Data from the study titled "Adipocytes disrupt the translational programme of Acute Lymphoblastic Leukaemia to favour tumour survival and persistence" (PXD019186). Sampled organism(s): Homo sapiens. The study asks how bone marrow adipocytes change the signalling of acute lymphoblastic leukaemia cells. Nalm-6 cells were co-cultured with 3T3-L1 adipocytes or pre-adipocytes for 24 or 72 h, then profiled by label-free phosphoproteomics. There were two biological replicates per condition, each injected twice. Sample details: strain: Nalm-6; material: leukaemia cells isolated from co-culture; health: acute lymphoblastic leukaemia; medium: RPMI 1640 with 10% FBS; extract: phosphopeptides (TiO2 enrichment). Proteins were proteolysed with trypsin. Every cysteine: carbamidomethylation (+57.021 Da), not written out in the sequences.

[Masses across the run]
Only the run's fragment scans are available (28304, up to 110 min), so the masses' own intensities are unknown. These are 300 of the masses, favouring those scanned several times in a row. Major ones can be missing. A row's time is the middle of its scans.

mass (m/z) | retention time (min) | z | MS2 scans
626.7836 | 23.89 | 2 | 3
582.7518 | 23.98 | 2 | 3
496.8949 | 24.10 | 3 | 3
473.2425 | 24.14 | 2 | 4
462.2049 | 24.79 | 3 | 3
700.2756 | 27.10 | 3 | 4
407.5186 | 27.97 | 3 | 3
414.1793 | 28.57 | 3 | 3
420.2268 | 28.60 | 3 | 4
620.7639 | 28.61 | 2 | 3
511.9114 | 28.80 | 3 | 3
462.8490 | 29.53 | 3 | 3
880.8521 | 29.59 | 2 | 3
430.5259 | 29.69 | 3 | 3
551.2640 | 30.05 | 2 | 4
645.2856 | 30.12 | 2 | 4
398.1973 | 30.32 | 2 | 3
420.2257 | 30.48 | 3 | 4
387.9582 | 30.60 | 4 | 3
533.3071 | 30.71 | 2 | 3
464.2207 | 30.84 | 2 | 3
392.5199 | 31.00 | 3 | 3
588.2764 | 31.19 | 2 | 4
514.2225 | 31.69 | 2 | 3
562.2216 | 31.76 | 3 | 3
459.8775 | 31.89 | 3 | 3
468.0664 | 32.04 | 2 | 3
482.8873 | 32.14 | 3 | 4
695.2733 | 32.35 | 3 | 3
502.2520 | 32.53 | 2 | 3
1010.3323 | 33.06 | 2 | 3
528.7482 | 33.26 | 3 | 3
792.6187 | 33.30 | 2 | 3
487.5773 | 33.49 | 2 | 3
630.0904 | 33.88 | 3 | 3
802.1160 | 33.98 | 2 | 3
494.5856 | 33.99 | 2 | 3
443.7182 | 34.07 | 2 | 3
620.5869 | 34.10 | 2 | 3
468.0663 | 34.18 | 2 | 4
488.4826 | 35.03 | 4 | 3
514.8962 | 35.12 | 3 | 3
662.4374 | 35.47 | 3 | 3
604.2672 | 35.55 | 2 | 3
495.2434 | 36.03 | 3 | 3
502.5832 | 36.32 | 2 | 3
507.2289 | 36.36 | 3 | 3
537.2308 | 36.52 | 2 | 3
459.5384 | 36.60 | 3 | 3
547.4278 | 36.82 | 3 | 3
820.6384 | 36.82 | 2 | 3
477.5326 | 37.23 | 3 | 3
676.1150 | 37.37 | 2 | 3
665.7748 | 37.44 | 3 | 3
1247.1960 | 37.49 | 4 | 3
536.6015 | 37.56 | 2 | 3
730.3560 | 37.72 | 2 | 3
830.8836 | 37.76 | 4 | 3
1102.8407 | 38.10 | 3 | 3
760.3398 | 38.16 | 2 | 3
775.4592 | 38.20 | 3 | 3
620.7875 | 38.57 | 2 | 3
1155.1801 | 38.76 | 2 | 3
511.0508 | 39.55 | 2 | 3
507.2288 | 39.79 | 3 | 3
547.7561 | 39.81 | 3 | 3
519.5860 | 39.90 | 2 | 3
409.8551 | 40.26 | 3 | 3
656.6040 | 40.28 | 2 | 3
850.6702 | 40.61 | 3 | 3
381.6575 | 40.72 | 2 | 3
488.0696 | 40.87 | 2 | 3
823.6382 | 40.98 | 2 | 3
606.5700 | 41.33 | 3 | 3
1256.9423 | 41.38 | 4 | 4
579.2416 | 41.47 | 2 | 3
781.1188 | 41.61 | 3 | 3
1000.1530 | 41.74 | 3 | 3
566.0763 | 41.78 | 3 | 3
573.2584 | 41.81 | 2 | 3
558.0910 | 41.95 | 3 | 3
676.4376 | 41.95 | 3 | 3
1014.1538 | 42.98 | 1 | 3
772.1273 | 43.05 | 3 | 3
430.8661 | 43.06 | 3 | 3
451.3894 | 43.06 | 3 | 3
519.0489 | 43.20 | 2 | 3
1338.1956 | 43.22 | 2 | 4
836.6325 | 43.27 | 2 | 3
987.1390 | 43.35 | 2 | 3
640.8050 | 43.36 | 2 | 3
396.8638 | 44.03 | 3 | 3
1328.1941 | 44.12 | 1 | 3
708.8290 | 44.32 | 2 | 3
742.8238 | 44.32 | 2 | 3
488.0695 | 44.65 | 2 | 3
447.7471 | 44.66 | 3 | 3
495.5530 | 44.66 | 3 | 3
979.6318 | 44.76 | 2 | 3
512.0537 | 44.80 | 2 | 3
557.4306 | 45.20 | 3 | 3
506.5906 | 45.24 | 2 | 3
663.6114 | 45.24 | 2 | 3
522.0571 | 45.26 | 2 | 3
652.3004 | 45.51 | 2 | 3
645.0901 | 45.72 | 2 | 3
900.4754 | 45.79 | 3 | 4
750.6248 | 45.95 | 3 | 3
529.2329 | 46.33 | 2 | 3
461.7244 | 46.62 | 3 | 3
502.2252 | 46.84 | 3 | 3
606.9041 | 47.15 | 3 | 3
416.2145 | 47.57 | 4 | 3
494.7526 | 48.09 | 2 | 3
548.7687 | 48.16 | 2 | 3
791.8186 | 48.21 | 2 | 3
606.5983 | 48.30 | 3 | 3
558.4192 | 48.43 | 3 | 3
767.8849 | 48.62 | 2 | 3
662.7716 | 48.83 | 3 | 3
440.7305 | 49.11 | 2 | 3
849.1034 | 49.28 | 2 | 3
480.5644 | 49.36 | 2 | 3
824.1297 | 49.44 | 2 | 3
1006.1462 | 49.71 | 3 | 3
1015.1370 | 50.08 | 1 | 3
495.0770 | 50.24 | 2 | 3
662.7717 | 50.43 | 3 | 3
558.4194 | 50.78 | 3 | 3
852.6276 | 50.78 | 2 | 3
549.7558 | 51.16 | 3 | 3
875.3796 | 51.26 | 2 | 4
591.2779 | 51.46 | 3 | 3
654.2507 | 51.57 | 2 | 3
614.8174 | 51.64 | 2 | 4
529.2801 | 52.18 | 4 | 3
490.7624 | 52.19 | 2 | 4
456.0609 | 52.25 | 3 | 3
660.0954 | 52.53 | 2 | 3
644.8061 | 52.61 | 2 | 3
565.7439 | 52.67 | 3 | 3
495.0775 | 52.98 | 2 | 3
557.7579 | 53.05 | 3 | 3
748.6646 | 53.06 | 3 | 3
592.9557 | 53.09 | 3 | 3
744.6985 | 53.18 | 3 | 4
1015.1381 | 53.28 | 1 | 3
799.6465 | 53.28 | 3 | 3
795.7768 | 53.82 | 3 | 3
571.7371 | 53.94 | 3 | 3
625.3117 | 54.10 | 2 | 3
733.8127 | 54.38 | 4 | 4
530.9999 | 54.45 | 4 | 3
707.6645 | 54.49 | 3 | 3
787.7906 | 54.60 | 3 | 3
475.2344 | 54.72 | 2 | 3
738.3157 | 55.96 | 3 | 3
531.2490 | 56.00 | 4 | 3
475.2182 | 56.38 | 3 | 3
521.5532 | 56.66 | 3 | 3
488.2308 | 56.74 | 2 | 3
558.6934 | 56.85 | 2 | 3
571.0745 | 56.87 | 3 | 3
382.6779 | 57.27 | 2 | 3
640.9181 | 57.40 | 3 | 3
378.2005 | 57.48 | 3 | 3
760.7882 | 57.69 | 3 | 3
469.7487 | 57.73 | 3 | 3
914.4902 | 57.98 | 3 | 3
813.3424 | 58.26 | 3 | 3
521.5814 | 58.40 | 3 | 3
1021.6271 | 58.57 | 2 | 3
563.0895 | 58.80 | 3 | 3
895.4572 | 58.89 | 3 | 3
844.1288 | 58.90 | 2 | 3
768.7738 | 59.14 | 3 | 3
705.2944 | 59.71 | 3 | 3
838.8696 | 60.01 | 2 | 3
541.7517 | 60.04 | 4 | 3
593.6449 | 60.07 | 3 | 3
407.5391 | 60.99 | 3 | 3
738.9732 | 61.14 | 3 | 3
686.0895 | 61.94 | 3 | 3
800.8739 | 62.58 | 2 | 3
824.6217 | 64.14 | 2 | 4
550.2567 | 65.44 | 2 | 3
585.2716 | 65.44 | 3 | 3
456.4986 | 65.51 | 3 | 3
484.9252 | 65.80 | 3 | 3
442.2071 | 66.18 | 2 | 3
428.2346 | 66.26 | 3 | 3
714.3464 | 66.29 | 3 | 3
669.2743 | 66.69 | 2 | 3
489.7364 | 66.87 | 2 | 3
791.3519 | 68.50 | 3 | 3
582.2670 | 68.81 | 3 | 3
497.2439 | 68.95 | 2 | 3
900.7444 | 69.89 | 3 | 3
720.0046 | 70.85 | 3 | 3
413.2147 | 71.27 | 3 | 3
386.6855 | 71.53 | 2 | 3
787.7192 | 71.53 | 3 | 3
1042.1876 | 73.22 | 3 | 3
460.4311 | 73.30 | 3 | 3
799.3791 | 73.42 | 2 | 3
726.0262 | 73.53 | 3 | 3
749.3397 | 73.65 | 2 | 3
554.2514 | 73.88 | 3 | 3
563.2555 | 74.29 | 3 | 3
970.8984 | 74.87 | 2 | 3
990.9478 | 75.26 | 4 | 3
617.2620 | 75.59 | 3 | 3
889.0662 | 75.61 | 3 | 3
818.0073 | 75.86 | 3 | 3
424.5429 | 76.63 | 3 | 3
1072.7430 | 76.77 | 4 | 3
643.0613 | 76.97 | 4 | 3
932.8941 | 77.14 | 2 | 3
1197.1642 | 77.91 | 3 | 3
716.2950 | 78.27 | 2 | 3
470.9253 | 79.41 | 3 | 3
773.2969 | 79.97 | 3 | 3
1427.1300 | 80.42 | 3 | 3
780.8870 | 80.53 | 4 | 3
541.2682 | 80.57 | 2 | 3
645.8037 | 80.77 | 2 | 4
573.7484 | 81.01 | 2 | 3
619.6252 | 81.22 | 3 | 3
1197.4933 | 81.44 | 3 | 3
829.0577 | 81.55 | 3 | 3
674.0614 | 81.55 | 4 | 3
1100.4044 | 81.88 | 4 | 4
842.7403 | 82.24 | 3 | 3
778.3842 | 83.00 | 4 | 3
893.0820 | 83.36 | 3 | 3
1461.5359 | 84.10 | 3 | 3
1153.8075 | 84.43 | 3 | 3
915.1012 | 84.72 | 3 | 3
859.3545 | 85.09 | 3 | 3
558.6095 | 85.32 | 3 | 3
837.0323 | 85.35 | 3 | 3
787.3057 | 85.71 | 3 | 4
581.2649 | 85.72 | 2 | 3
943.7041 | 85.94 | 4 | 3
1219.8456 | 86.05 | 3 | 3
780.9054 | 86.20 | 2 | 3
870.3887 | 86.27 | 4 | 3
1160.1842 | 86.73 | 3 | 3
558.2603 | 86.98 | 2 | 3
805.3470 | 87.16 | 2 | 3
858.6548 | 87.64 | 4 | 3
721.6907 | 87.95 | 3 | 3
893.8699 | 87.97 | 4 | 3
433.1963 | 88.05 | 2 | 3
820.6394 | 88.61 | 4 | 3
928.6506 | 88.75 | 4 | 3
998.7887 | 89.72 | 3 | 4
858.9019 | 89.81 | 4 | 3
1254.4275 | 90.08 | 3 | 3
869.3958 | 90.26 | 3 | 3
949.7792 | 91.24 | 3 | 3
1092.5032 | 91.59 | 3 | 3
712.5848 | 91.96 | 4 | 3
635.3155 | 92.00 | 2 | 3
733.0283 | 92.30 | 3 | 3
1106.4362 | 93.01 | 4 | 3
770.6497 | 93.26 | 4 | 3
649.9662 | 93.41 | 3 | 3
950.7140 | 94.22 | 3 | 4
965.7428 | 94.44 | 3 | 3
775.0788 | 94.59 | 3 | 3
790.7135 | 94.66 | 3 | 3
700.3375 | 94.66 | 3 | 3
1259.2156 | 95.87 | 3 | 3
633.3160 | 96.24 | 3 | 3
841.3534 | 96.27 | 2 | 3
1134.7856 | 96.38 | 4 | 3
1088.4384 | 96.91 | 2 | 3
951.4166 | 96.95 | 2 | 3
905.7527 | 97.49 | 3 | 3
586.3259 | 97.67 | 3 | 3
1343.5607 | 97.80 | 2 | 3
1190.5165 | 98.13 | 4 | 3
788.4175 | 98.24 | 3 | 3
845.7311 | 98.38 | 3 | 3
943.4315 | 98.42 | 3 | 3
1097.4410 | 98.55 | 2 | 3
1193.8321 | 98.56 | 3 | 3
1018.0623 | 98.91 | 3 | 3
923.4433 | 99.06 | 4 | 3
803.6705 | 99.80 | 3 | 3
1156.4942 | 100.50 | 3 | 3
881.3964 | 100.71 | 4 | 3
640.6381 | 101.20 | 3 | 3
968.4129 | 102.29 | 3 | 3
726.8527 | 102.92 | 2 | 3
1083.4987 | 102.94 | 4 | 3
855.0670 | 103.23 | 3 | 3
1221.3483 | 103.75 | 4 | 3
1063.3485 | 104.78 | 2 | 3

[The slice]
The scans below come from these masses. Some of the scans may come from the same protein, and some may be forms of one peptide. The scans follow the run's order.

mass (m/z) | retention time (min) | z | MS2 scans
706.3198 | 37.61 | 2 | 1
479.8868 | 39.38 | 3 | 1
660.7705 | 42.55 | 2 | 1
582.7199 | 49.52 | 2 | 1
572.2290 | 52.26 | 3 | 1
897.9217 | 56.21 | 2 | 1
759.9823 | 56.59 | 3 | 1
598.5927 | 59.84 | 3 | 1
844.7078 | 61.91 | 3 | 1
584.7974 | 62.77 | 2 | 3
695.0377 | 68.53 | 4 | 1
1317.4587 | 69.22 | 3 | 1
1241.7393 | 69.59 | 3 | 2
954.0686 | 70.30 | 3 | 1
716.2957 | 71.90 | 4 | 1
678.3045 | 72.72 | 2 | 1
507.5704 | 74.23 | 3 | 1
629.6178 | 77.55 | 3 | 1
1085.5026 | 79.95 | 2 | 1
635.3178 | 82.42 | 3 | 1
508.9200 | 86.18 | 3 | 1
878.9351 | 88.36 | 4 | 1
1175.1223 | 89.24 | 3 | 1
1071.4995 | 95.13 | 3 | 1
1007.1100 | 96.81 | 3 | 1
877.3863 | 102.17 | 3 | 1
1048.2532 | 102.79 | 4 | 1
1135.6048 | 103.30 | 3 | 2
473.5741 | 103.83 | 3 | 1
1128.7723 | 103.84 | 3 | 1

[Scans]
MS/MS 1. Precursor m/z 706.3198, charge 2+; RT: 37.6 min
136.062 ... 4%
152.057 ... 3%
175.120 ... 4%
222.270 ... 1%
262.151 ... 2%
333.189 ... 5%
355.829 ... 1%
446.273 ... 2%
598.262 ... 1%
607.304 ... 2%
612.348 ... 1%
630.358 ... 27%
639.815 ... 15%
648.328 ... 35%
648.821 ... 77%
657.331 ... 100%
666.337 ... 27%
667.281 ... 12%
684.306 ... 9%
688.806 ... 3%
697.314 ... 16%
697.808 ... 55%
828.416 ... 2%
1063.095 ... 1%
Fragment matches: y1 (175.120); y2 (262.151); y3 (333.189); y4 (446.273); b6-NH3 (598.262); y6-H2O (612.348); y6 (630.358); prec-H3PO4²⁺ (657.331); b7-H3PO4 (684.306); prec-H2O²⁺ (697.314); prec-NH3²⁺ (697.808); y8-H3PO4 (828.416)
Assignment: QGSGRES(+79.97)PSLASR
Assignment confidence: confident

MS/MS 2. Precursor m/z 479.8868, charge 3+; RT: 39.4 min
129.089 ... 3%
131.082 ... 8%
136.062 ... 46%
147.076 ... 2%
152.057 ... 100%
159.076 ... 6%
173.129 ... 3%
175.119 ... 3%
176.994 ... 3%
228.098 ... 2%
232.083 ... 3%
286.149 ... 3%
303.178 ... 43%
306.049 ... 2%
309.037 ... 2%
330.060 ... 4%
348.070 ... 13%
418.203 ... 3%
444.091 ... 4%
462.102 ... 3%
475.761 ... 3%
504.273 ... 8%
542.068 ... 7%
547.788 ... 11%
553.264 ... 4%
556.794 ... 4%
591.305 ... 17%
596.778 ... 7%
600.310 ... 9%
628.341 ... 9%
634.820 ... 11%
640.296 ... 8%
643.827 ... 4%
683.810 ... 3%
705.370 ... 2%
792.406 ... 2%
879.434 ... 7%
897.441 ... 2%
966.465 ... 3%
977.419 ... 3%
Fragment matches: a2 (131.082); b2 (159.076); y1 (175.119); b3-H2O (228.098); y2-NH3 (286.149); y2 (303.178); y3 (418.203); y8-H3PO4²⁺ (475.761); y9-H3PO4²⁺ (504.273); y10-H3PO4²⁺ (547.788); y9²⁺ (553.264); y11-H3PO4²⁺ (591.305); y10²⁺ (596.778); y5 (628.341); y12-H3PO4²⁺ (634.820); y11²⁺ (640.296); y12²⁺ (683.810)
Assignment: ASSSGPRS(+79.97)PLDQR
Assignment confidence: confident

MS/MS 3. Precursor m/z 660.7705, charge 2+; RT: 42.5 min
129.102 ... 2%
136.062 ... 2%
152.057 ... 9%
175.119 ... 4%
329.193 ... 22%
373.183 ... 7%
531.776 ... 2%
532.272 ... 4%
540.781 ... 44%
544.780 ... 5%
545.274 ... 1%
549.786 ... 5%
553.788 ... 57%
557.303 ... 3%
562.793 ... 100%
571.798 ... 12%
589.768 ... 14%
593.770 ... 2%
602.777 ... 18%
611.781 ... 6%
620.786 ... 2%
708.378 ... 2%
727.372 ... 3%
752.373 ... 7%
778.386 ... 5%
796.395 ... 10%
Fragment matches: y1 (175.119); y3 (329.193); b3 (373.183); b5 (557.303); prec-H3PO4²⁺ (611.781); b7-H3PO4 (727.372)
Assignment: RTDALTS(+79.97)S(+79.97)PGR
Assignment confidence: possible
Lower-ranked matches: RTDALT(+79.97)SS(+79.97)PGR (unlikely)

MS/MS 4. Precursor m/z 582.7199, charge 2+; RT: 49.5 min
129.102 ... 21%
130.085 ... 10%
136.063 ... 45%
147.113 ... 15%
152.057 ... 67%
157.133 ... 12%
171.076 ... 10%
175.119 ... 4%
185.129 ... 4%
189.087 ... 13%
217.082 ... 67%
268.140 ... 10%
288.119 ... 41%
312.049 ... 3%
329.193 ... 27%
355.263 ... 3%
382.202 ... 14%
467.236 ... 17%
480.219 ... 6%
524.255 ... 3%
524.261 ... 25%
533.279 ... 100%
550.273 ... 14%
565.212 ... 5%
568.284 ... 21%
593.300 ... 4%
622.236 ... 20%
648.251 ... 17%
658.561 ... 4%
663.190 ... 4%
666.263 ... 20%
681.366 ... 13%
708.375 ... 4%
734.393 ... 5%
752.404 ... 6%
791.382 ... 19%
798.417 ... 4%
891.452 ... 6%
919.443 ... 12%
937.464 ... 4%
Fragment matches: y1 (175.119); a2 (189.087); b2 (217.082); b3 (288.119); y3 (329.193); y5-H3PO4 (565.212); y5 (663.190); y6-H3PO4 (666.263)
Assignment: TDALTS(+79.97)S(+79.97)PGR
Assignment confidence: confident

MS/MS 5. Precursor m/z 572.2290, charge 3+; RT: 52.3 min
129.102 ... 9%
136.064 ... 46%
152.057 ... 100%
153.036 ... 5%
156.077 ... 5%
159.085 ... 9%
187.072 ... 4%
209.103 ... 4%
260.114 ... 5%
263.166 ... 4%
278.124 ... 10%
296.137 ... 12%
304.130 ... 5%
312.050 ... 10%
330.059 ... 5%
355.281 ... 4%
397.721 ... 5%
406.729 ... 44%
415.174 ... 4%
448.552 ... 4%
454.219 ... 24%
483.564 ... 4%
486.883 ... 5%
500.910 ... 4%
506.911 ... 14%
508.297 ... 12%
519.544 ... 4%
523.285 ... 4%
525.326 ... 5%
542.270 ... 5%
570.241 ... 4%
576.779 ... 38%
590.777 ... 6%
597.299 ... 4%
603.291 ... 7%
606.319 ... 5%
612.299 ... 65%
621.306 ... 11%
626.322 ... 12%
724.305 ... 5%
Fragment matches: y4²⁺ (263.166); b3-H3PO4 (278.124); y6-H2O²⁺ (397.721); y6²⁺ (406.729); y4-NH3 (508.297); y4 (525.326); y9-H3PO4²⁺ (542.270); y11-H3PO4²⁺ (621.306)
Assignment: AS(+79.97)HASS(+79.97)SDWTPRPR
Assignment confidence: unlikely
Lower-ranked matches: AS(+79.97)HASSS(+79.97)DWTPRPR (unlikely); ASHAS(+79.97)S(+79.97)SDWTPRPR (unlikely); ASHAS(+79.97)SS(+79.97)DWTPRPR (unlikely)

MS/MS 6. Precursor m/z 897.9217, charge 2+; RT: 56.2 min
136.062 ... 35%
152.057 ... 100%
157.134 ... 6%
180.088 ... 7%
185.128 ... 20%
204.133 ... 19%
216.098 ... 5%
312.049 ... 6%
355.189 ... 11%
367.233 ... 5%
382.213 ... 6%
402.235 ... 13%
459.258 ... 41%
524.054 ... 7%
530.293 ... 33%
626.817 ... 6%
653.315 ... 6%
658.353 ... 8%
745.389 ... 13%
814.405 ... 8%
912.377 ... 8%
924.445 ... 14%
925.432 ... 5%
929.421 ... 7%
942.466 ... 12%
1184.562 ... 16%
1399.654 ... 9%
Fragment matches: a2 (157.134); b2 (185.128); y2 (204.133); int. SQ (216.098); b4-H2O (367.233); y4 (402.235); y5 (459.258); y6 (530.293); y8 (658.353); y9 (745.389); y10-H3PO4 (814.405); y10 (912.377); y11-H3PO4 (942.466); y13-H3PO4 (1184.562); y15-H3PO4 (1399.654)
Assignment: LALSQNQQS(+79.97)SGAAGPTGK
Assignment confidence: probable
Lower-ranked matches: LALSQNQQSS(+79.97)GAAGPTGK (unlikely)

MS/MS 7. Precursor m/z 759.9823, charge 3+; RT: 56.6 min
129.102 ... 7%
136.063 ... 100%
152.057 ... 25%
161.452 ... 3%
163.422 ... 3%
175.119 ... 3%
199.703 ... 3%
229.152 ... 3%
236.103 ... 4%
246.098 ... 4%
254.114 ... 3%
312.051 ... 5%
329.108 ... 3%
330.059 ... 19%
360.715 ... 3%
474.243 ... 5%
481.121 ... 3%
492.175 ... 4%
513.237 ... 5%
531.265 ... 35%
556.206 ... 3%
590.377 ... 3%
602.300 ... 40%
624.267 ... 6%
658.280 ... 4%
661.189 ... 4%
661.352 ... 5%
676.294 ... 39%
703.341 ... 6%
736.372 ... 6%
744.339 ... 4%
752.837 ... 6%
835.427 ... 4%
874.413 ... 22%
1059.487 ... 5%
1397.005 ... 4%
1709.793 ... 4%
Fragment matches: y1 (175.119); y6 (474.243); y7 (531.265); y8 (602.300); b6 (661.189); b7-H3PO4 (676.294); y9 (703.341); y19²⁺ (752.837); y11 (874.413); y14 (1059.487)
Assignment: AYS(+79.97)GSDLPSSSSGGANGTAGGGGGAR
Assignment confidence: possible
Lower-ranked matches: AYSGS(+79.97)DLPSSSSGGANGTAGGGGGAR (possible)

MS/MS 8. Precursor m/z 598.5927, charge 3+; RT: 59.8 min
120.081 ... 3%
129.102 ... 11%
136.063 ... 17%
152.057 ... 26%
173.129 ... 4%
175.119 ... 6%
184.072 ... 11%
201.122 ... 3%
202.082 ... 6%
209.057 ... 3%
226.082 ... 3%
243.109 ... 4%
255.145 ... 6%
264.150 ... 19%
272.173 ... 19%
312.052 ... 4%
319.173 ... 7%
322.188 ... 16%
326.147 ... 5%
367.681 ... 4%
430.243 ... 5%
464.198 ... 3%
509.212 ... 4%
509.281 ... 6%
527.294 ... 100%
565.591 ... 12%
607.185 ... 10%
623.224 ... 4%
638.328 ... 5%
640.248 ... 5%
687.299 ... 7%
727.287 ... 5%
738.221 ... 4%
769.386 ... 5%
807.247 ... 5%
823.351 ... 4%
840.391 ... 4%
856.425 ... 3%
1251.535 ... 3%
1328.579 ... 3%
Fragment matches: int. SL-CO (173.129); y1 (175.119); b2-H3PO4 (184.072); int. SL (201.122); int. SN (202.082); int. NQ (243.109); y2-NH3 (255.145); y5²⁺ (264.150); y2 (272.173); y6-H2O²⁺ (319.173); int. PNN (326.147); y4 (430.243); b5-H3PO4 (509.212); y5-H2O (509.281); y5 (527.294); b5 (607.185); y6-NH3 (638.328); b6-H3PO4 (640.248); b7-H3PO4 (727.287); b6 (738.221); y7 (769.386); b7-H2O (807.247); y8 (856.425)
Assignment: NS(+79.97)PNNMSLSNQPGTPR
Assignment confidence: confident

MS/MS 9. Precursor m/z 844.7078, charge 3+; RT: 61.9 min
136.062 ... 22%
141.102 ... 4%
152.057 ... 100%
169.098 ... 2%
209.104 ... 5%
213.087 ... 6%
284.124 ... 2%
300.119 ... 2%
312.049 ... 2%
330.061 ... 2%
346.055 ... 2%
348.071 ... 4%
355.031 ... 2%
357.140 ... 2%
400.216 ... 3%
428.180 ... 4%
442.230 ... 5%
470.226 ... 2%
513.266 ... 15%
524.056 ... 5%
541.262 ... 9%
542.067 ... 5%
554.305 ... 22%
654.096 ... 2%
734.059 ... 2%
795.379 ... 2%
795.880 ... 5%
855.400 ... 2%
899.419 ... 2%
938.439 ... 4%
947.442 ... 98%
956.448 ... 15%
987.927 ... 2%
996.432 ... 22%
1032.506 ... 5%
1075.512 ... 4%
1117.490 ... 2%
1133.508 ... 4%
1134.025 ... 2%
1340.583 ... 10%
Fragment matches: a2 (141.102); b2 (169.098); int. PD (213.087); b3 (284.124); int. PDS (300.119); int. PDSG (357.140); b5 (428.180); int. PDSGL (470.226); a6 (513.266); b6 (541.262); y6 (554.305); y19-H3PO4²⁺ (855.400); y21-H3PO4²⁺ (947.442); y21-NH3²⁺ (987.927); y21²⁺ (996.432)
Assignment: APDSGLPSGGGGRPGCAYPGS(+79.97)PGPGAR
Assignment confidence: probable

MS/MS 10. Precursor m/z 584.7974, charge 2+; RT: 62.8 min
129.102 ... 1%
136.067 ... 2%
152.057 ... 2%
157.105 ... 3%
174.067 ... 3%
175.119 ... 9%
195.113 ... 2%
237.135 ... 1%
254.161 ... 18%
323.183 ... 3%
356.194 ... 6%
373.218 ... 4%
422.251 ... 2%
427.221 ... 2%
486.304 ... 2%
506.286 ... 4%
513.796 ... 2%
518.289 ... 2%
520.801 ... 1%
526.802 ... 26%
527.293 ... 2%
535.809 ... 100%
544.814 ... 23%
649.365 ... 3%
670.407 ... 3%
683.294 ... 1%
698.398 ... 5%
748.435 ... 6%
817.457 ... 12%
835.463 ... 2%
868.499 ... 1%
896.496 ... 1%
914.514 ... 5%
Fragment matches: y1 (175.119); b2-NH3 (237.135); b2 (254.161); b3-H3PO4 (323.183); y3-NH3 (356.194); y3 (373.218); b4-H3PO4 (422.251); y4 (486.304); prec-H3PO4²⁺ (535.809); y5 (649.365); b5 (683.294); b6-H3PO4 (698.398); y6 (748.435); y7-H3PO4 (817.457); b8-H3PO4 (896.496); y8-H3PO4 (914.514)
Assignment: RPS(+79.97)VYLPTR
Assignment confidence: confident

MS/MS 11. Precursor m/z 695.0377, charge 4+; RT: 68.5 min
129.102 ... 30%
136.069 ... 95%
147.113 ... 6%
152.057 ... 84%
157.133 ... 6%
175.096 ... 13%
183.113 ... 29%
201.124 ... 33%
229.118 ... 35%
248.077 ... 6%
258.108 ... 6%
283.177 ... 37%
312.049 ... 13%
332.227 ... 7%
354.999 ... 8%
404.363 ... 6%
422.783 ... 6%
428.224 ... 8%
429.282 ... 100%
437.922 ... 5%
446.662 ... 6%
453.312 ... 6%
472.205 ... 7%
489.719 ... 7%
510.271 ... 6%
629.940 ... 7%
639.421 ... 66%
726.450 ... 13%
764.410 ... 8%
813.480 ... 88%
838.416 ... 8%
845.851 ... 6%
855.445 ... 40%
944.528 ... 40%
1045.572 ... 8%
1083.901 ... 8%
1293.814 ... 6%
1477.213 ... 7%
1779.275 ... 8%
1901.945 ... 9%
Fragment matches: y1-H2O (129.102); y1 (147.113); a2 (201.124); b2 (229.118); int. PGK (283.177); y3 (332.227); y4 (429.282); y6 (639.421); y7 (726.450); y8 (813.480); y9 (944.528); y10 (1045.572)
Assignment: LDSSEMDHS(+79.97)ENEDYTMSSPLPGKK
Assignment confidence: unlikely
Lower-ranked matches: LDSS(+79.97)EMDHSENEDYTMSSPLPGKK (unlikely); LDS(+79.97)SEMDHSENEDYTMSSPLPGKK (unlikely)

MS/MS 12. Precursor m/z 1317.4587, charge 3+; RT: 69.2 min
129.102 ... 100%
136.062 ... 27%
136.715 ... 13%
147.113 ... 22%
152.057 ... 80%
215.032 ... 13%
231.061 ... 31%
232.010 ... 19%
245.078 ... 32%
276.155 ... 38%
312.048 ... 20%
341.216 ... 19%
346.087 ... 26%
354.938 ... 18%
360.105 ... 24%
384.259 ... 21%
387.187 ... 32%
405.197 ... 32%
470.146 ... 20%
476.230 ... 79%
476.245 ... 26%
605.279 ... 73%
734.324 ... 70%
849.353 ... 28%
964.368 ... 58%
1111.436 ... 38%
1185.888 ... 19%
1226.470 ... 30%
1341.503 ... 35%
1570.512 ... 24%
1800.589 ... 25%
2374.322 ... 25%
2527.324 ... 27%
Fragment matches: y1-H2O (129.102); y1 (147.113); int. DD (231.061); int. DE (245.078); y2 (276.155); int. DDD (346.087); int. DED (360.105); int. KLAA (384.259); y3-H2O (387.187); y3 (405.197); y4 (476.230); y5 (605.279); y6 (734.324); y7 (849.353); y8 (964.368); y9 (1111.436); y10 (1226.470); y11 (1341.503)
Assignment: VKLAADEDDDDDDEEDDDEDDDDDDFDDEEAEEK
Assignment confidence: probable

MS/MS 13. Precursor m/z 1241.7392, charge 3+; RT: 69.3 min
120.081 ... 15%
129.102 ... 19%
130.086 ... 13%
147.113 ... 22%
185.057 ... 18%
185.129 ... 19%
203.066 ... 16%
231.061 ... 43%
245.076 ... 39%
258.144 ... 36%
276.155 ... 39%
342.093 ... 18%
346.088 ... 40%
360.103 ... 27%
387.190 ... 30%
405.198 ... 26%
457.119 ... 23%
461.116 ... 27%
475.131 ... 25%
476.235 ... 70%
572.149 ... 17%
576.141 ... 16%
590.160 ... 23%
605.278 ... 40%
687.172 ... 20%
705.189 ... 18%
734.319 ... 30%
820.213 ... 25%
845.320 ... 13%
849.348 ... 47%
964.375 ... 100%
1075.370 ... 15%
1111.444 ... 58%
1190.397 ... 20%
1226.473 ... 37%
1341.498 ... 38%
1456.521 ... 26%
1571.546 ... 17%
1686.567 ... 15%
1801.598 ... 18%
Relative to scan 12, this peptide measures about 227.16 Da lighter. Recurring here: scan 12's y4, y5, y6, y7, y8, y9, y10 and y11.
Fragment matches: F immonium (120.081); y1-H2O (129.102); y1-NH3 (130.086); y1 (147.113); b2 (185.129); int. DD-CO (203.066); int. DD (231.061); int. DE (245.076); y2-H2O (258.144); y2 (276.155); int. DED-H2O (342.093); int. DDD (346.088); int. DED (360.103); y3-H2O (387.190); y3 (405.198); int. DDDD (461.116); int. DEDD (475.131); y4 (476.235); y5 (605.278); y6 (734.319); b8 (845.320); y7 (849.348); y8 (964.375); b10 (1075.370); y9 (1111.444); b11 (1190.397); y10 (1226.473); y11 (1341.498); y12 (1456.521); y13 (1571.546); y14 (1686.567); y15 (1801.598)
Assignment: LAADEDDDDDDEEDDDEDDDDDDFDDEEAEEK
Assignment confidence: confident

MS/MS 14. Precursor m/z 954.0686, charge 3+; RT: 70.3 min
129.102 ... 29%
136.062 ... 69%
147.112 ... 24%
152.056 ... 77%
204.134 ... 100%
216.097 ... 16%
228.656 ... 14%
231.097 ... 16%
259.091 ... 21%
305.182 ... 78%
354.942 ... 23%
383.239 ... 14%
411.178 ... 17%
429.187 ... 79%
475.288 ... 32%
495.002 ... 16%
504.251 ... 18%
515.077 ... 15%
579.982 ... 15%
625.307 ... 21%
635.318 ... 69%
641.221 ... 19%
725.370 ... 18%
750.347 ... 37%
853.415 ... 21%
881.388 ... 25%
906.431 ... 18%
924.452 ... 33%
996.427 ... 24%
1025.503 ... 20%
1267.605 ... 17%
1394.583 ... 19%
Fragment matches: y1-H2O (129.102); y1 (147.112); y2 (204.134); int. NT (216.097); int. TE (231.097); y3 (305.182); b3-H2O (411.178); b3 (429.187); y5 (475.288); b9-H2O²⁺ (504.251); b5 (625.307); y6 (635.318); y7 (750.347); b7 (853.415); y8 (881.388); b8 (924.452); b9 (1025.503); b11 (1267.605); y13-H3PO4 (1394.583)
Assignment: QYHPVVEATQNTES(+79.97)NSNMDCGLTGK
Assignment confidence: possible
Lower-ranked matches: QYHPVVEATQNTESNS(+79.97)NMDCGLTGK (possible); QYHPVVEATQNT(+79.97)ESNSNMDCGLTGK (unlikely)

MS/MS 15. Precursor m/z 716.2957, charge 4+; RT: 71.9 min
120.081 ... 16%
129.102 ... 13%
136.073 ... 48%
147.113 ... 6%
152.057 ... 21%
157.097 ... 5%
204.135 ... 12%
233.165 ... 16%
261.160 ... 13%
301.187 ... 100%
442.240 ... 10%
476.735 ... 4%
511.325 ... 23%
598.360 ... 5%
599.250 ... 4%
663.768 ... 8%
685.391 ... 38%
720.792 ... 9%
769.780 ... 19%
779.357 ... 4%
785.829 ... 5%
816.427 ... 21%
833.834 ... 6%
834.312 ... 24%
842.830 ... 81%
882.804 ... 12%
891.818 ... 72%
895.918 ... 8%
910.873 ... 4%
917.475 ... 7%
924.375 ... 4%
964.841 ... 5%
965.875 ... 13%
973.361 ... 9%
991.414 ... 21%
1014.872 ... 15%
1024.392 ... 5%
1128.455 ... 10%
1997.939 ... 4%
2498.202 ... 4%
Fragment matches: y1-H2O (129.102); y1 (147.113); y2 (204.135); y3 (301.187); b4 (442.240); y5 (511.325); y6 (598.360); b11-H3PO4²⁺ (599.250); b12-H3PO4²⁺ (663.768); y7 (685.391); b13-H3PO4²⁺ (720.792); b13²⁺ (769.780); y8 (816.427); b14²⁺ (834.312); b15-H3PO4²⁺ (842.830); b15-H2O²⁺ (882.804); b15²⁺ (891.818); y9 (917.475); b16-NH3²⁺ (964.841); b16²⁺ (973.361); b9 (991.414); b17-H2O²⁺ (1014.872)
Assignment: GRLDSSEMDHS(+79.97)ENEDYTMSSPLPGK
Assignment confidence: probable
Lower-ranked matches: GRLDS(+79.97)SEMDHSENEDYTMSSPLPGK (unlikely); GRLDSS(+79.97)EMDHSENEDYTMSSPLPGK (unlikely)

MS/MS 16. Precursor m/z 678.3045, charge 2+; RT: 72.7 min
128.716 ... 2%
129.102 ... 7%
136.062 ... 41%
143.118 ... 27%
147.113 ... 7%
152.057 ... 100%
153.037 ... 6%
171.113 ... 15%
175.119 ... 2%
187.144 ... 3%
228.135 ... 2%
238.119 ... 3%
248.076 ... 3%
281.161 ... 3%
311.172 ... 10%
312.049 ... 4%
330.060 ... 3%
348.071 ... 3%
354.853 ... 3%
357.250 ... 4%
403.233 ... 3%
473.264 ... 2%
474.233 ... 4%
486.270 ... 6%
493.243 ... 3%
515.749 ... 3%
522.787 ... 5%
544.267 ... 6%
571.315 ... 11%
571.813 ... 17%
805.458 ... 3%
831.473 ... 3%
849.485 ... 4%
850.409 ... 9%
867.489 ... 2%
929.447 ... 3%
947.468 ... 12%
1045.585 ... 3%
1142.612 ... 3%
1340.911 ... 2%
Fragment matches: y1-H2O (129.102); a2 (143.118); y1 (147.113); b2 (171.113); b3 (228.135); b4-H3PO4 (311.172); y3 (357.250); y8²⁺ (474.233); y9-H3PO4²⁺ (515.749); y10-H3PO4²⁺ (544.267); y8-H3PO4 (849.485); y7 (850.409); y8-H2O (929.447); y8 (947.468)
Assignment: GIGT(+79.97)PPNTT(+79.97)PIK
Assignment confidence: likely
Lower-ranked matches: GIGT(+79.97)PPNT(+79.97)TPIK (unlikely)

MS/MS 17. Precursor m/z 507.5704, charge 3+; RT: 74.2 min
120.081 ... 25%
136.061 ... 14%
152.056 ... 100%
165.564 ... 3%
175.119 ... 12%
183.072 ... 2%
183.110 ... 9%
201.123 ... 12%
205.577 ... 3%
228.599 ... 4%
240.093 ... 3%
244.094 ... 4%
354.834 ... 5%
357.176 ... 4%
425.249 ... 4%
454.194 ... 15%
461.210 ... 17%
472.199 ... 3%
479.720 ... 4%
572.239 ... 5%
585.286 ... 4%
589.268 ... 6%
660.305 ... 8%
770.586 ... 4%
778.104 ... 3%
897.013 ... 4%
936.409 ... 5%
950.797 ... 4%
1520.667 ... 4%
Fragment matches: F immonium (120.081); y1 (175.119); a2 (201.123); b3 (357.176); b4-H2O (454.194); y4 (461.210); b4 (472.199); y5-NH3 (572.239); b5 (585.286); y5 (589.268); y6 (660.305); y8 (936.409)
Assignment: EVQDLFEAQGNDR
Assignment confidence: confident

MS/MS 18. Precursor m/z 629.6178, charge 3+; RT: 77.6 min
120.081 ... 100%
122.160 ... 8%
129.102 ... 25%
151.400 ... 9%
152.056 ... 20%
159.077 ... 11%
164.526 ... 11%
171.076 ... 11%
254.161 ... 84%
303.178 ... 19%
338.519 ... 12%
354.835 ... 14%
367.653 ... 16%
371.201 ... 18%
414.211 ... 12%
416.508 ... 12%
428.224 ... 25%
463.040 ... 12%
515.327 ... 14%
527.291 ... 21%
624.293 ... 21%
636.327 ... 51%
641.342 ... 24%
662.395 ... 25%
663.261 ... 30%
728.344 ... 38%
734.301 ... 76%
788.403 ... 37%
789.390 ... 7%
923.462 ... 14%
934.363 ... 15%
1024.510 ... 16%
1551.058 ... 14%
Fragment matches: nothing assigned
Assignment: not identified

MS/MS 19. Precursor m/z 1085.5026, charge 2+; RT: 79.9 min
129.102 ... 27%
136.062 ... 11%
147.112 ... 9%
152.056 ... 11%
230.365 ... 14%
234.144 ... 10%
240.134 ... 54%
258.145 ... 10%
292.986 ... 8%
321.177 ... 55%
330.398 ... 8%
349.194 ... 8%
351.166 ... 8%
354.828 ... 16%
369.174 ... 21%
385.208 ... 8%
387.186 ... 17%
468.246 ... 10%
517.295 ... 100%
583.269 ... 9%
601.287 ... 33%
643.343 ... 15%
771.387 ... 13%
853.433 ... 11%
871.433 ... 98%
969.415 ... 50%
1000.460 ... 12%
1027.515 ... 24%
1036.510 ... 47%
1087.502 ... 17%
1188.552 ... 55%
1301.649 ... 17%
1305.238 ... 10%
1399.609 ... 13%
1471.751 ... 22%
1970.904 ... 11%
Fragment matches: y1-H2O (129.102); y1 (147.112); y2 (234.144); b2-H2O (240.134); b2 (258.145); y3 (321.177); b3-H2O (369.174); int. VDGL (385.208); b3 (387.186); b4-H2O (468.246); y5 (517.295); b5-H2O (583.269); b5 (601.287); y7-H3PO4 (643.343); b7 (771.387); y9-H3PO4 (871.433); y9 (969.415); prec-H3PO4²⁺ (1036.510); y11-H3PO4 (1087.502); y12-H3PO4 (1188.552); y13-H3PO4 (1301.649); y13 (1399.609); y15-H3PO4 (1471.751)
Assignment: EKEVDGLLTSEPMGS(+79.97)PVSSK
Assignment confidence: confident

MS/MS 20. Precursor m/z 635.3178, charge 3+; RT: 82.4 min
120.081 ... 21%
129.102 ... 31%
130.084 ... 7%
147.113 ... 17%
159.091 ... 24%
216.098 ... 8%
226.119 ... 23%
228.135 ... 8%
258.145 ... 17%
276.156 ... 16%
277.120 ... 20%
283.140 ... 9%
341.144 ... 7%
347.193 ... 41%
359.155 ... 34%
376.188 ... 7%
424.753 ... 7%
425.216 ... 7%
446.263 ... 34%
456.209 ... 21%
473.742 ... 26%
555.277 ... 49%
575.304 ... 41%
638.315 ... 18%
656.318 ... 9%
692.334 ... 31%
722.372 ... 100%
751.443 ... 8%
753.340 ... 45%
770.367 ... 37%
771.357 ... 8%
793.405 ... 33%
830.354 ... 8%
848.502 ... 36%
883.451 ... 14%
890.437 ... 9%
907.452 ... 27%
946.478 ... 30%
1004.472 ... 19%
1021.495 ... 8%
Fragment matches: F immonium (120.081); y1-H2O (129.102); y1-NH3 (130.084); y1 (147.113); int. TN (216.098); b2-H2O (226.119); int. NL (228.135); y2-H2O (258.145); y2 (276.156); int. FE (277.120); b3-H2O (341.144); y3 (347.193); b3 (359.155); int. FEV (376.188); y4 (446.263); b4 (456.209); b5 (555.277); y5 (575.304); b6-H2O (638.315); b6 (656.318); y6 (722.372); b7-NH3 (753.340); b7 (770.367); y7 (793.405); b8 (883.451); y8 (907.452); y9-NH3 (1004.472); y9 (1021.495)
Assignment: KDDPVTNLNNAFEVAEK
Assignment confidence: confident

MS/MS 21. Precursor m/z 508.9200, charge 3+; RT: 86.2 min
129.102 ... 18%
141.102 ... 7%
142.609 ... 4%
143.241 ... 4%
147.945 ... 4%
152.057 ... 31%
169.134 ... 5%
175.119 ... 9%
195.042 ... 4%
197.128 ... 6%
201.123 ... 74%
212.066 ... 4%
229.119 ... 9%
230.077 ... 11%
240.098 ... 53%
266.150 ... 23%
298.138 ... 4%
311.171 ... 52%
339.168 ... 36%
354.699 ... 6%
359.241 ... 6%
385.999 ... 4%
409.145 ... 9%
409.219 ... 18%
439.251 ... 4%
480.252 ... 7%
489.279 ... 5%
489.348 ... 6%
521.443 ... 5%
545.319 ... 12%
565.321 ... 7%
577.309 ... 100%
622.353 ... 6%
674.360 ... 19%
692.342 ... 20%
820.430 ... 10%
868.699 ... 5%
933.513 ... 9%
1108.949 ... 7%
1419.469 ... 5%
Fragment matches: int. PV-CO (169.134); y1 (175.119); int. PV (197.128); a2 (201.123); b2 (229.119); b3-H3PO4 (298.138); y3 (409.219); y4 (480.252); y10²⁺ (565.321); y5 (577.309); y6 (692.342); y7 (820.430); y8 (933.513)
Assignment: DIS(+79.97)PVLKDPASFR
Assignment confidence: confident

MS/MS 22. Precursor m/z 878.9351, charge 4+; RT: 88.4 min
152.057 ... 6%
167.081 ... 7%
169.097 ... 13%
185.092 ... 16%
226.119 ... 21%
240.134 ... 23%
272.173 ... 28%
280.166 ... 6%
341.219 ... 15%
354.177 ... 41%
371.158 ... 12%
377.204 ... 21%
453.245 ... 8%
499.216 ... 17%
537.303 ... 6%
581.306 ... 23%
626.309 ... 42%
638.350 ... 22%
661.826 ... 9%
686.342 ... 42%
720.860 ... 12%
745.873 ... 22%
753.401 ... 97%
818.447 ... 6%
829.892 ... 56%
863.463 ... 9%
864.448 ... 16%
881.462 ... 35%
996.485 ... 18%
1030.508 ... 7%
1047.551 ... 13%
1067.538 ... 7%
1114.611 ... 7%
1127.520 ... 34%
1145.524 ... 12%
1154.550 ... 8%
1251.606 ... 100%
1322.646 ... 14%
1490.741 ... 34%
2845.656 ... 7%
Fragment matches: int. PS-H2O (167.081); int. PA (169.097); int. PS (185.092); int. PQ (226.119); int. PAA (240.134); y2 (272.173); int. PQQ (354.177); int. PSAD (371.158); y6²⁺ (377.204); int. PQQV (453.245); int. PSADQ (499.216); int. PSLPAA (537.303); int. PQQVQ (581.306); y11²⁺ (626.309); int. PPTTQL (638.350); y12²⁺ (661.826); y14²⁺ (745.873); y6 (753.401); y7 (881.462); y8 (996.485); b10-H3PO4 (1047.551); b10-H2O (1127.520); b10 (1145.524); y10 (1154.550); y11 (1251.606); y12 (1322.646); y14 (1490.741)
Assignment: QTPT(+79.97)PPTTQLPQQVQPSLPAAPSADQPQQQPR
Assignment confidence: possible
Lower-ranked matches: QT(+79.97)PTPPTTQLPQQVQPSLPAAPSADQPQQQPR (unlikely); QTPTPPTT(+79.97)QLPQQVQPSLPAAPSADQPQQQPR (unlikely); QTPTPPT(+79.97)TQLPQQVQPSLPAAPSADQPQQQPR (unlikely)

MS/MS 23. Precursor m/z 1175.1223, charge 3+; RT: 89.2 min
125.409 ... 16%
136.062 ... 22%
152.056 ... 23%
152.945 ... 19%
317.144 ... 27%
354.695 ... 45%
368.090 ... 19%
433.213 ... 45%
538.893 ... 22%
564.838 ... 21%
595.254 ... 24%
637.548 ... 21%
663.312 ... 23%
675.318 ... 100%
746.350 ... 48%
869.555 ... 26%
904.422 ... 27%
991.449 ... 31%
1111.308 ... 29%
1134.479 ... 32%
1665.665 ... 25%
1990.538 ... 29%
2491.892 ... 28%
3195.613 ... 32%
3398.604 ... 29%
Fragment matches: int. TQS (317.144); y4 (433.213); y7 (675.318); y8 (746.350); y10 (904.422); y11 (991.449); b9 (1111.308)
Assignment: RGS(+79.97)DAS(+79.97)DFDLLETQSACSDTSESSAAGGQGNSR
Assignment confidence: possible

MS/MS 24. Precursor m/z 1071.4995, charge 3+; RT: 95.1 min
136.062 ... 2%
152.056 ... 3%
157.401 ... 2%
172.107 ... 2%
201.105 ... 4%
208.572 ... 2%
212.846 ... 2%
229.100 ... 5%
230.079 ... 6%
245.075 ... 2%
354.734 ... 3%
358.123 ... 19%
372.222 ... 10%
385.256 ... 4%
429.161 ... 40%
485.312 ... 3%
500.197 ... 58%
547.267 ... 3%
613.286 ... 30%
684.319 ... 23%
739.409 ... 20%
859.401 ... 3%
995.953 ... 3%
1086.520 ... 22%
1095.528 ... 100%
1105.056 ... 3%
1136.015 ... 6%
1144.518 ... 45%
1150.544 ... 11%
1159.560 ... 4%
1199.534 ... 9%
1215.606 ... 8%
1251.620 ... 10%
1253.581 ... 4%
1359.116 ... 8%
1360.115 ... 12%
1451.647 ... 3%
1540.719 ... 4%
Fragment matches: int. DE (245.075); b3 (358.123); y3 (385.256); b4 (429.161); b5 (500.197); b6 (613.286); b7 (684.319); y7 (739.409); y24-H3PO4²⁺ (1095.528); y24²⁺ (1144.518); y25-H3PO4²⁺ (1159.560); y25-H2O²⁺ (1199.534); y27-H3PO4²⁺ (1251.620)
Assignment: (+42.01)-ADEAALALQPGGSPSAAGADREAASS(+79.97)PAGEPLR
Assignment confidence: likely
Lower-ranked matches: (+42.01)-ADEAALALQPGGSPSAAGADREAAS(+79.97)SPAGEPLR (unlikely); (+42.01)-ADEAALALQPGGS(+79.97)PSAAGADREAASSPAGEPLR (unlikely)

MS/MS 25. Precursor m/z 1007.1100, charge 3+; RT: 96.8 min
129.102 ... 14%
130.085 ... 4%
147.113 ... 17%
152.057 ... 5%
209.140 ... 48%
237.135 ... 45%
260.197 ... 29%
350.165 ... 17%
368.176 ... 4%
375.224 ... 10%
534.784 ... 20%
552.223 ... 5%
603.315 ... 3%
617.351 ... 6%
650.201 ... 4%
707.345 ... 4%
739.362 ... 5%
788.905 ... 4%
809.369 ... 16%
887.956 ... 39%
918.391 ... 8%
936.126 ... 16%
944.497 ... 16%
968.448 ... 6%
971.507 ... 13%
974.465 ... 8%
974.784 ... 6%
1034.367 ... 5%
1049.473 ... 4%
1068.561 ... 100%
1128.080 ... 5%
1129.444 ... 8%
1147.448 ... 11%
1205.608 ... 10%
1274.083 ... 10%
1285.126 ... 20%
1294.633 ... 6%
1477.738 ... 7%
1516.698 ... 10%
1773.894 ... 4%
Fragment matches: y1-H2O (129.102); y1-NH3 (130.085); y1 (147.113); a2 (209.140); b2 (237.135); y2 (260.197); b3-H2O (350.165); b3 (368.176); y3 (375.224); y10²⁺ (534.784); b5-H3PO4 (552.223); y11²⁺ (603.315); y5 (617.351); b5 (650.201); y15²⁺ (788.905); y17²⁺ (887.956); y18²⁺ (944.497); y9 (971.507); b9-H3PO4 (1034.367); y10 (1068.561); b10-H3PO4 (1147.448); y11 (1205.608); y14 (1477.738)
Assignment: HVMS(+79.97)DS(+79.97)SLDLPTVSGQHPPAADIEDLK
Assignment confidence: possible
Lower-ranked matches: HVMS(+79.97)DSS(+79.97)LDLPTVSGQHPPAADIEDLK (possible); HVMSDS(+79.97)S(+79.97)LDLPTVSGQHPPAADIEDLK (unlikely)

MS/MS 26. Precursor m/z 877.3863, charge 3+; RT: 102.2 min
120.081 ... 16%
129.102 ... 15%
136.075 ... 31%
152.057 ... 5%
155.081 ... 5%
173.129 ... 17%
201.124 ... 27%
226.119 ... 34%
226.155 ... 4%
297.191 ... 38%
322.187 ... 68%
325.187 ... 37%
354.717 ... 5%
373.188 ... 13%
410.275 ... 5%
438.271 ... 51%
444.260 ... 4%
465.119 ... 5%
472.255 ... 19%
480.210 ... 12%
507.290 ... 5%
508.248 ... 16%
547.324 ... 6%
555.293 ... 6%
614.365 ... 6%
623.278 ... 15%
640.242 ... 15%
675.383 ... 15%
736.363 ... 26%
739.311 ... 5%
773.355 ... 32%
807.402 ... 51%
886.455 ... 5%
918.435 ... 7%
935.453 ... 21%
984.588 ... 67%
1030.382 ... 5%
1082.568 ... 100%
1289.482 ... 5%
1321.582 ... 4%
Fragment matches: F immonium (120.081); Y immonium (136.075); b2 (226.155); b3 (297.191); y2 (322.187); b4 (410.275); y4 (508.248); b6 (614.365); y5 (623.278); y6 (736.363); y7 (807.402); y8-NH3 (918.435); y8 (935.453)
Assignment: KPALGFY(+79.97)DTSEENYQALDADFR
Assignment confidence: unlikely
Lower-ranked matches: KPALGFYDTSEENY(+79.97)QALDADFR (unlikely); KPALGFYDTS(+79.97)EENYQALDADFR (unlikely); KPALGFYDT(+79.97)SEENYQALDADFR (unlikely)

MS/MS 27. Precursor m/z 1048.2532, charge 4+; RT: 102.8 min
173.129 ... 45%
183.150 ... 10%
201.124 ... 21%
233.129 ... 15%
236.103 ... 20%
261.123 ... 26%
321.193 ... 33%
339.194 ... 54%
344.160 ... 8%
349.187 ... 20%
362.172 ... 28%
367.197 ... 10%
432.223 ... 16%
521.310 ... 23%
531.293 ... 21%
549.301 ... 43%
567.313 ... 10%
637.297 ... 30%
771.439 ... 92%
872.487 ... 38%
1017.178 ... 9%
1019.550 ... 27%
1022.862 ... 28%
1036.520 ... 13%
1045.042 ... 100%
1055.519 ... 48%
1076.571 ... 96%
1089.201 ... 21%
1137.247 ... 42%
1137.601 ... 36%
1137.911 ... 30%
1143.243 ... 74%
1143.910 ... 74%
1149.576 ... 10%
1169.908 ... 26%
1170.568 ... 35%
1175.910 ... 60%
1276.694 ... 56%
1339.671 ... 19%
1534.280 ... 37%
Fragment matches: a2 (173.129); b2 (201.124); b6-H3PO4 (567.313); y7 (771.439); y8 (872.487); y9 (1019.550); y20-NH3²⁺ (1036.520); y20²⁺ (1045.042); y10 (1076.571); y33³⁺ (1175.910); y12 (1276.694); y30-NH3²⁺ (1534.280)
Assignment: TVSS(+79.97)PIPY(+79.97)TPSPSSSRPISPGLSYASHTVGFTPPTSLTR
Assignment confidence: unlikely
Lower-ranked matches: TVS(+79.97)SPIPYTPS(+79.97)PSSSRPISPGLSYASHTVGFTPPTSLTR (unlikely); TVS(+79.97)SPIPYT(+79.97)PSPSSSRPISPGLSYASHTVGFTPPTSLTR (unlikely); TVS(+79.97)SPIPYTPSPSSSRPIS(+79.97)PGLSYASHTVGFTPPTSLTR (unlikely)

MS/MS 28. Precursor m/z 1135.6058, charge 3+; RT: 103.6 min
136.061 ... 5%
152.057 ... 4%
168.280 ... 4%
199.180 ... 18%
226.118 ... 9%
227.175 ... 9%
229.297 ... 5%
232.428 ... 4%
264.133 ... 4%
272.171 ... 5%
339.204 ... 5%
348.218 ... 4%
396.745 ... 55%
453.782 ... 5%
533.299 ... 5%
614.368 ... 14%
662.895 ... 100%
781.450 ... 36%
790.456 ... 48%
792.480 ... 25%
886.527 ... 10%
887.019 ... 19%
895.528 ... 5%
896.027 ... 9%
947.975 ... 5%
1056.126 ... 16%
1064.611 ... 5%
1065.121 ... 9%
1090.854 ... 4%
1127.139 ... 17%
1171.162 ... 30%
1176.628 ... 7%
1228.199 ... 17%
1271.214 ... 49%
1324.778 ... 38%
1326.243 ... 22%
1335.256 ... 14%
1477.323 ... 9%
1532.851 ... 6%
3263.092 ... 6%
Fragment matches: a2 (199.180); int. PQ (226.118); b2 (227.175); y2 (272.171); int. PLQ (339.204); y6²⁺ (348.218); y7²⁺ (396.745); y11²⁺ (614.368); y12²⁺ (662.895); y15-H2O²⁺ (781.450); y15²⁺ (790.456); y7 (792.480); y17-H2O²⁺ (886.527); y17-NH3²⁺ (887.019); y17²⁺ (895.528); y17²⁺ isotope (896.027); y20²⁺ (1064.611); y20²⁺ isotope (1065.121); y23-H3PO4²⁺ (1171.162); y22²⁺ (1176.628); y25-H3PO4²⁺ (1271.214); y12 (1324.778); y26-H3PO4²⁺ (1335.256)
Assignment: ILEGPQQSLSGS(+79.97)PLQPIPASPPPQIPPGLRPR
Assignment confidence: probable

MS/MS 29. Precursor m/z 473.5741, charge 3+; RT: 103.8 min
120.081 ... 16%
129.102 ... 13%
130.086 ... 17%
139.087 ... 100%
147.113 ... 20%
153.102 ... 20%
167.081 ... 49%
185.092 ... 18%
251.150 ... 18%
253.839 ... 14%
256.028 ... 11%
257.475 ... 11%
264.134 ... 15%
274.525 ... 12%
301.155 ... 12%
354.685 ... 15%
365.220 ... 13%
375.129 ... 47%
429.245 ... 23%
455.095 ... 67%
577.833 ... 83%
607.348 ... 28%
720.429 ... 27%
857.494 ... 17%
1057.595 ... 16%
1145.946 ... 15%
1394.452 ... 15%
Fragment matches: F immonium (120.081); y1-H2O (129.102); y1-NH3 (130.086); y1 (147.113); b2-H3PO4 (167.081); int. PS (185.092); int. LH (251.150); b3-H3PO4 (264.134); b6-H3PO4²⁺ (301.155); y3 (365.220); y7²⁺ (429.245); y10²⁺ (577.833); y5 (607.348); y6 (720.429); y7 (857.494); y9 (1057.595)
Assignment: S(+79.97)PPSLHLLEAFK
Assignment confidence: confident

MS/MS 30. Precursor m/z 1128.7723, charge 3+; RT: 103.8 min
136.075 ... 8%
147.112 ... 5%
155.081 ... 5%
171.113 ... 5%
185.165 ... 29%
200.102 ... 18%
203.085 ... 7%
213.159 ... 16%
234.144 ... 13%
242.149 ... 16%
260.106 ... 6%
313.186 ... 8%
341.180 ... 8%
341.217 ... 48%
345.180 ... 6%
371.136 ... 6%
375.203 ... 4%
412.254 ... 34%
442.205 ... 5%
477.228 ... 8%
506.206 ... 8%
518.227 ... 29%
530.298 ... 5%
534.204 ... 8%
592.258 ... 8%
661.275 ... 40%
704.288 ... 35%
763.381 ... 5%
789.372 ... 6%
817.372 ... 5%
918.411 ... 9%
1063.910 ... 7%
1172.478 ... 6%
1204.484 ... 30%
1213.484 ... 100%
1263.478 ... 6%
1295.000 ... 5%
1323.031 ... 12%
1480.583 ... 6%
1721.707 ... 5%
Fragment matches: Y immonium (136.075); y1 (147.112); a2 (185.165); int. QA (200.102); int. AM (203.085); b2 (213.159); y2 (234.144); int. LQ (242.149); int. AMG (260.106); int. LQA (313.186); b3 (341.217); y3-H2O (345.180); b4 (412.254); y4 (477.228); int. PTGFD (518.227); int. IECM (534.204); y5 (592.258); y6-H3PO4 (661.275); b7 (763.381); y7-H3PO4 (789.372); y8-H3PO4 (918.411)
Assignment: VLQAMGYPTGFDADIECMS(+79.97)SDEKS(+79.97)DNESK
Assignment confidence: unlikely
Lower-ranked matches: VLQAMGYPTGFDADIECMSS(+79.97)DEKS(+79.97)DNESK (unlikely); VLQAMGYPT(+79.97)GFDADIECMSSDEKS(+79.97)DNESK (unlikely)

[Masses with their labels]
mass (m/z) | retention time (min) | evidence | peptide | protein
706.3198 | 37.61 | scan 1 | QGSGRES(+79.97)PSLASR | ATXN2L
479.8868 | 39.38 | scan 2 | ASSSGPRS(+79.97)PLDQR | CHD1
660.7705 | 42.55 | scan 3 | RTDALTS(+79.97)S(+79.97)PGR (site uncertain) | MCM2
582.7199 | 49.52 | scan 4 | TDALTS(+79.97)S(+79.97)PGR | MCM2
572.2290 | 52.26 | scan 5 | AS(+79.97)HASS(+79.97)SDWTPRPR (only a guess) | SIRT1, if the peptide is right
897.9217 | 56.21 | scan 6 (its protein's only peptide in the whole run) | LALSQNQQS(+79.97)SGAAGPTGK (site uncertain) | LUC7L3 (rests on one peptide)
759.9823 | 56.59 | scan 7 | AYS(+79.97)GSDLPSSSSGGANGTAGGGGGAR (site uncertain) | ZNRF2
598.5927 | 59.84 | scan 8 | NS(+79.97)PNNMSLSNQPGTPR | SSBP2
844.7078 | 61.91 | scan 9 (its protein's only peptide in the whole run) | APDSGLPSGGGGRPGCAYPGS(+79.97)PGPGAR | FBXO46 (rests on one peptide)
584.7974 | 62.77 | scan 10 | RPS(+79.97)VYLPTR | DDA1
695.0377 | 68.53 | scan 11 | LDSSEMDHS(+79.97)ENEDYTMSSPLPGKK (site uncertain) | PDS5B
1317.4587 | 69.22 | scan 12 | VKLAADEDDDDDDEEDDDEDDDDDDFDDEEAEEK | NPM1
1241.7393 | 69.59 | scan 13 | LAADEDDDDDDEEDDDEDDDDDDFDDEEAEEK | NPM1
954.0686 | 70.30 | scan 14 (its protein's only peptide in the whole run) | QYHPVVEATQNTES(+79.97)NSNMDCGLTGK (site uncertain) | RSBN1 (rests on one peptide)
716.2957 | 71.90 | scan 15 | GRLDSSEMDHS(+79.97)ENEDYTMSSPLPGK (site uncertain) | PDS5B
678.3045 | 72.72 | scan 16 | GIGT(+79.97)PPNTT(+79.97)PIK (site uncertain) | NSD2
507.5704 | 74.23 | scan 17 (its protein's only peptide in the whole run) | EVQDLFEAQGNDR | UNC45A (rests on one peptide)
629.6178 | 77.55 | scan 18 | no label | -
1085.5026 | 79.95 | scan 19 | EKEVDGLLTSEPMGS(+79.97)PVSSK | ATXN2L
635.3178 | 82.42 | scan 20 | KDDPVTNLNNAFEVAEK | ACTN4
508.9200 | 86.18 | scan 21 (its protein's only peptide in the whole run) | DIS(+79.97)PVLKDPASFR | APRT (rests on one peptide)
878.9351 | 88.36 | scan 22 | QTPT(+79.97)PPTTQLPQQVQPSLPAAPSADQPQQQPR (site uncertain) | EP300
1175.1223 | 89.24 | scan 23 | RGS(+79.97)DAS(+79.97)DFDLLETQSACSDTSESSAAGGQGNSR (only a guess) | MACF1, if the peptide is right
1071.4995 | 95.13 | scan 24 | (+42.01)-ADEAALALQPGGSPSAAGADREAASS(+79.97)PAGEPLR (site uncertain) | SIRT1
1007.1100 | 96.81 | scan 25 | HVMS(+79.97)DS(+79.97)SLDLPTVSGQHPPAADIEDLK (site uncertain) | SYNRG
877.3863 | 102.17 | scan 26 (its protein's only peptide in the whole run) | KPALGFY(+79.97)DTSEENYQALDADFR (site uncertain) | CDC5L (rests on one peptide)
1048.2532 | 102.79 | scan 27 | TVSS(+79.97)PIPY(+79.97)TPSPSSSRPISPGLSYASHTVGFTPPTSLTR (only a guess) | CCDC6, if the peptide is right
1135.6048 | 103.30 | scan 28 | ILEGPQQSLSGS(+79.97)PLQPIPASPPPQIPPGLRPR | POLR1G
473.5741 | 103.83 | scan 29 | S(+79.97)PPSLHLLEAFK | OFD1
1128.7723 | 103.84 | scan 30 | VLQAMGYPTGFDADIECMS(+79.97)SDEKS(+79.97)DNESK (site uncertain) | STRBP

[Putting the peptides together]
- Scans 1 and 19: 2 peptides of Ataxin-2-like protein (ATXN2L, Q8WWM7). These scans cover residues 333-345 and 580-599 of its 1075 residues.
- Scans 3 and 4: 2 peptides of DNA replication licensing factor MCM2 (MCM2, P49736). These scans cover residues 34-44 of its 904 residues.
- Scans 11 and 15: 2 peptides of Sister chromatid cohesion protein PDS5 homolog B (PDS5B, Q9NTI5). These scans cover residues 1172-1197 of its 1447 residues.
- Scans 12 and 13: 2 peptides of Nucleophosmin (NPM1, P06748). These scans cover residues 156-189 of its 294 residues.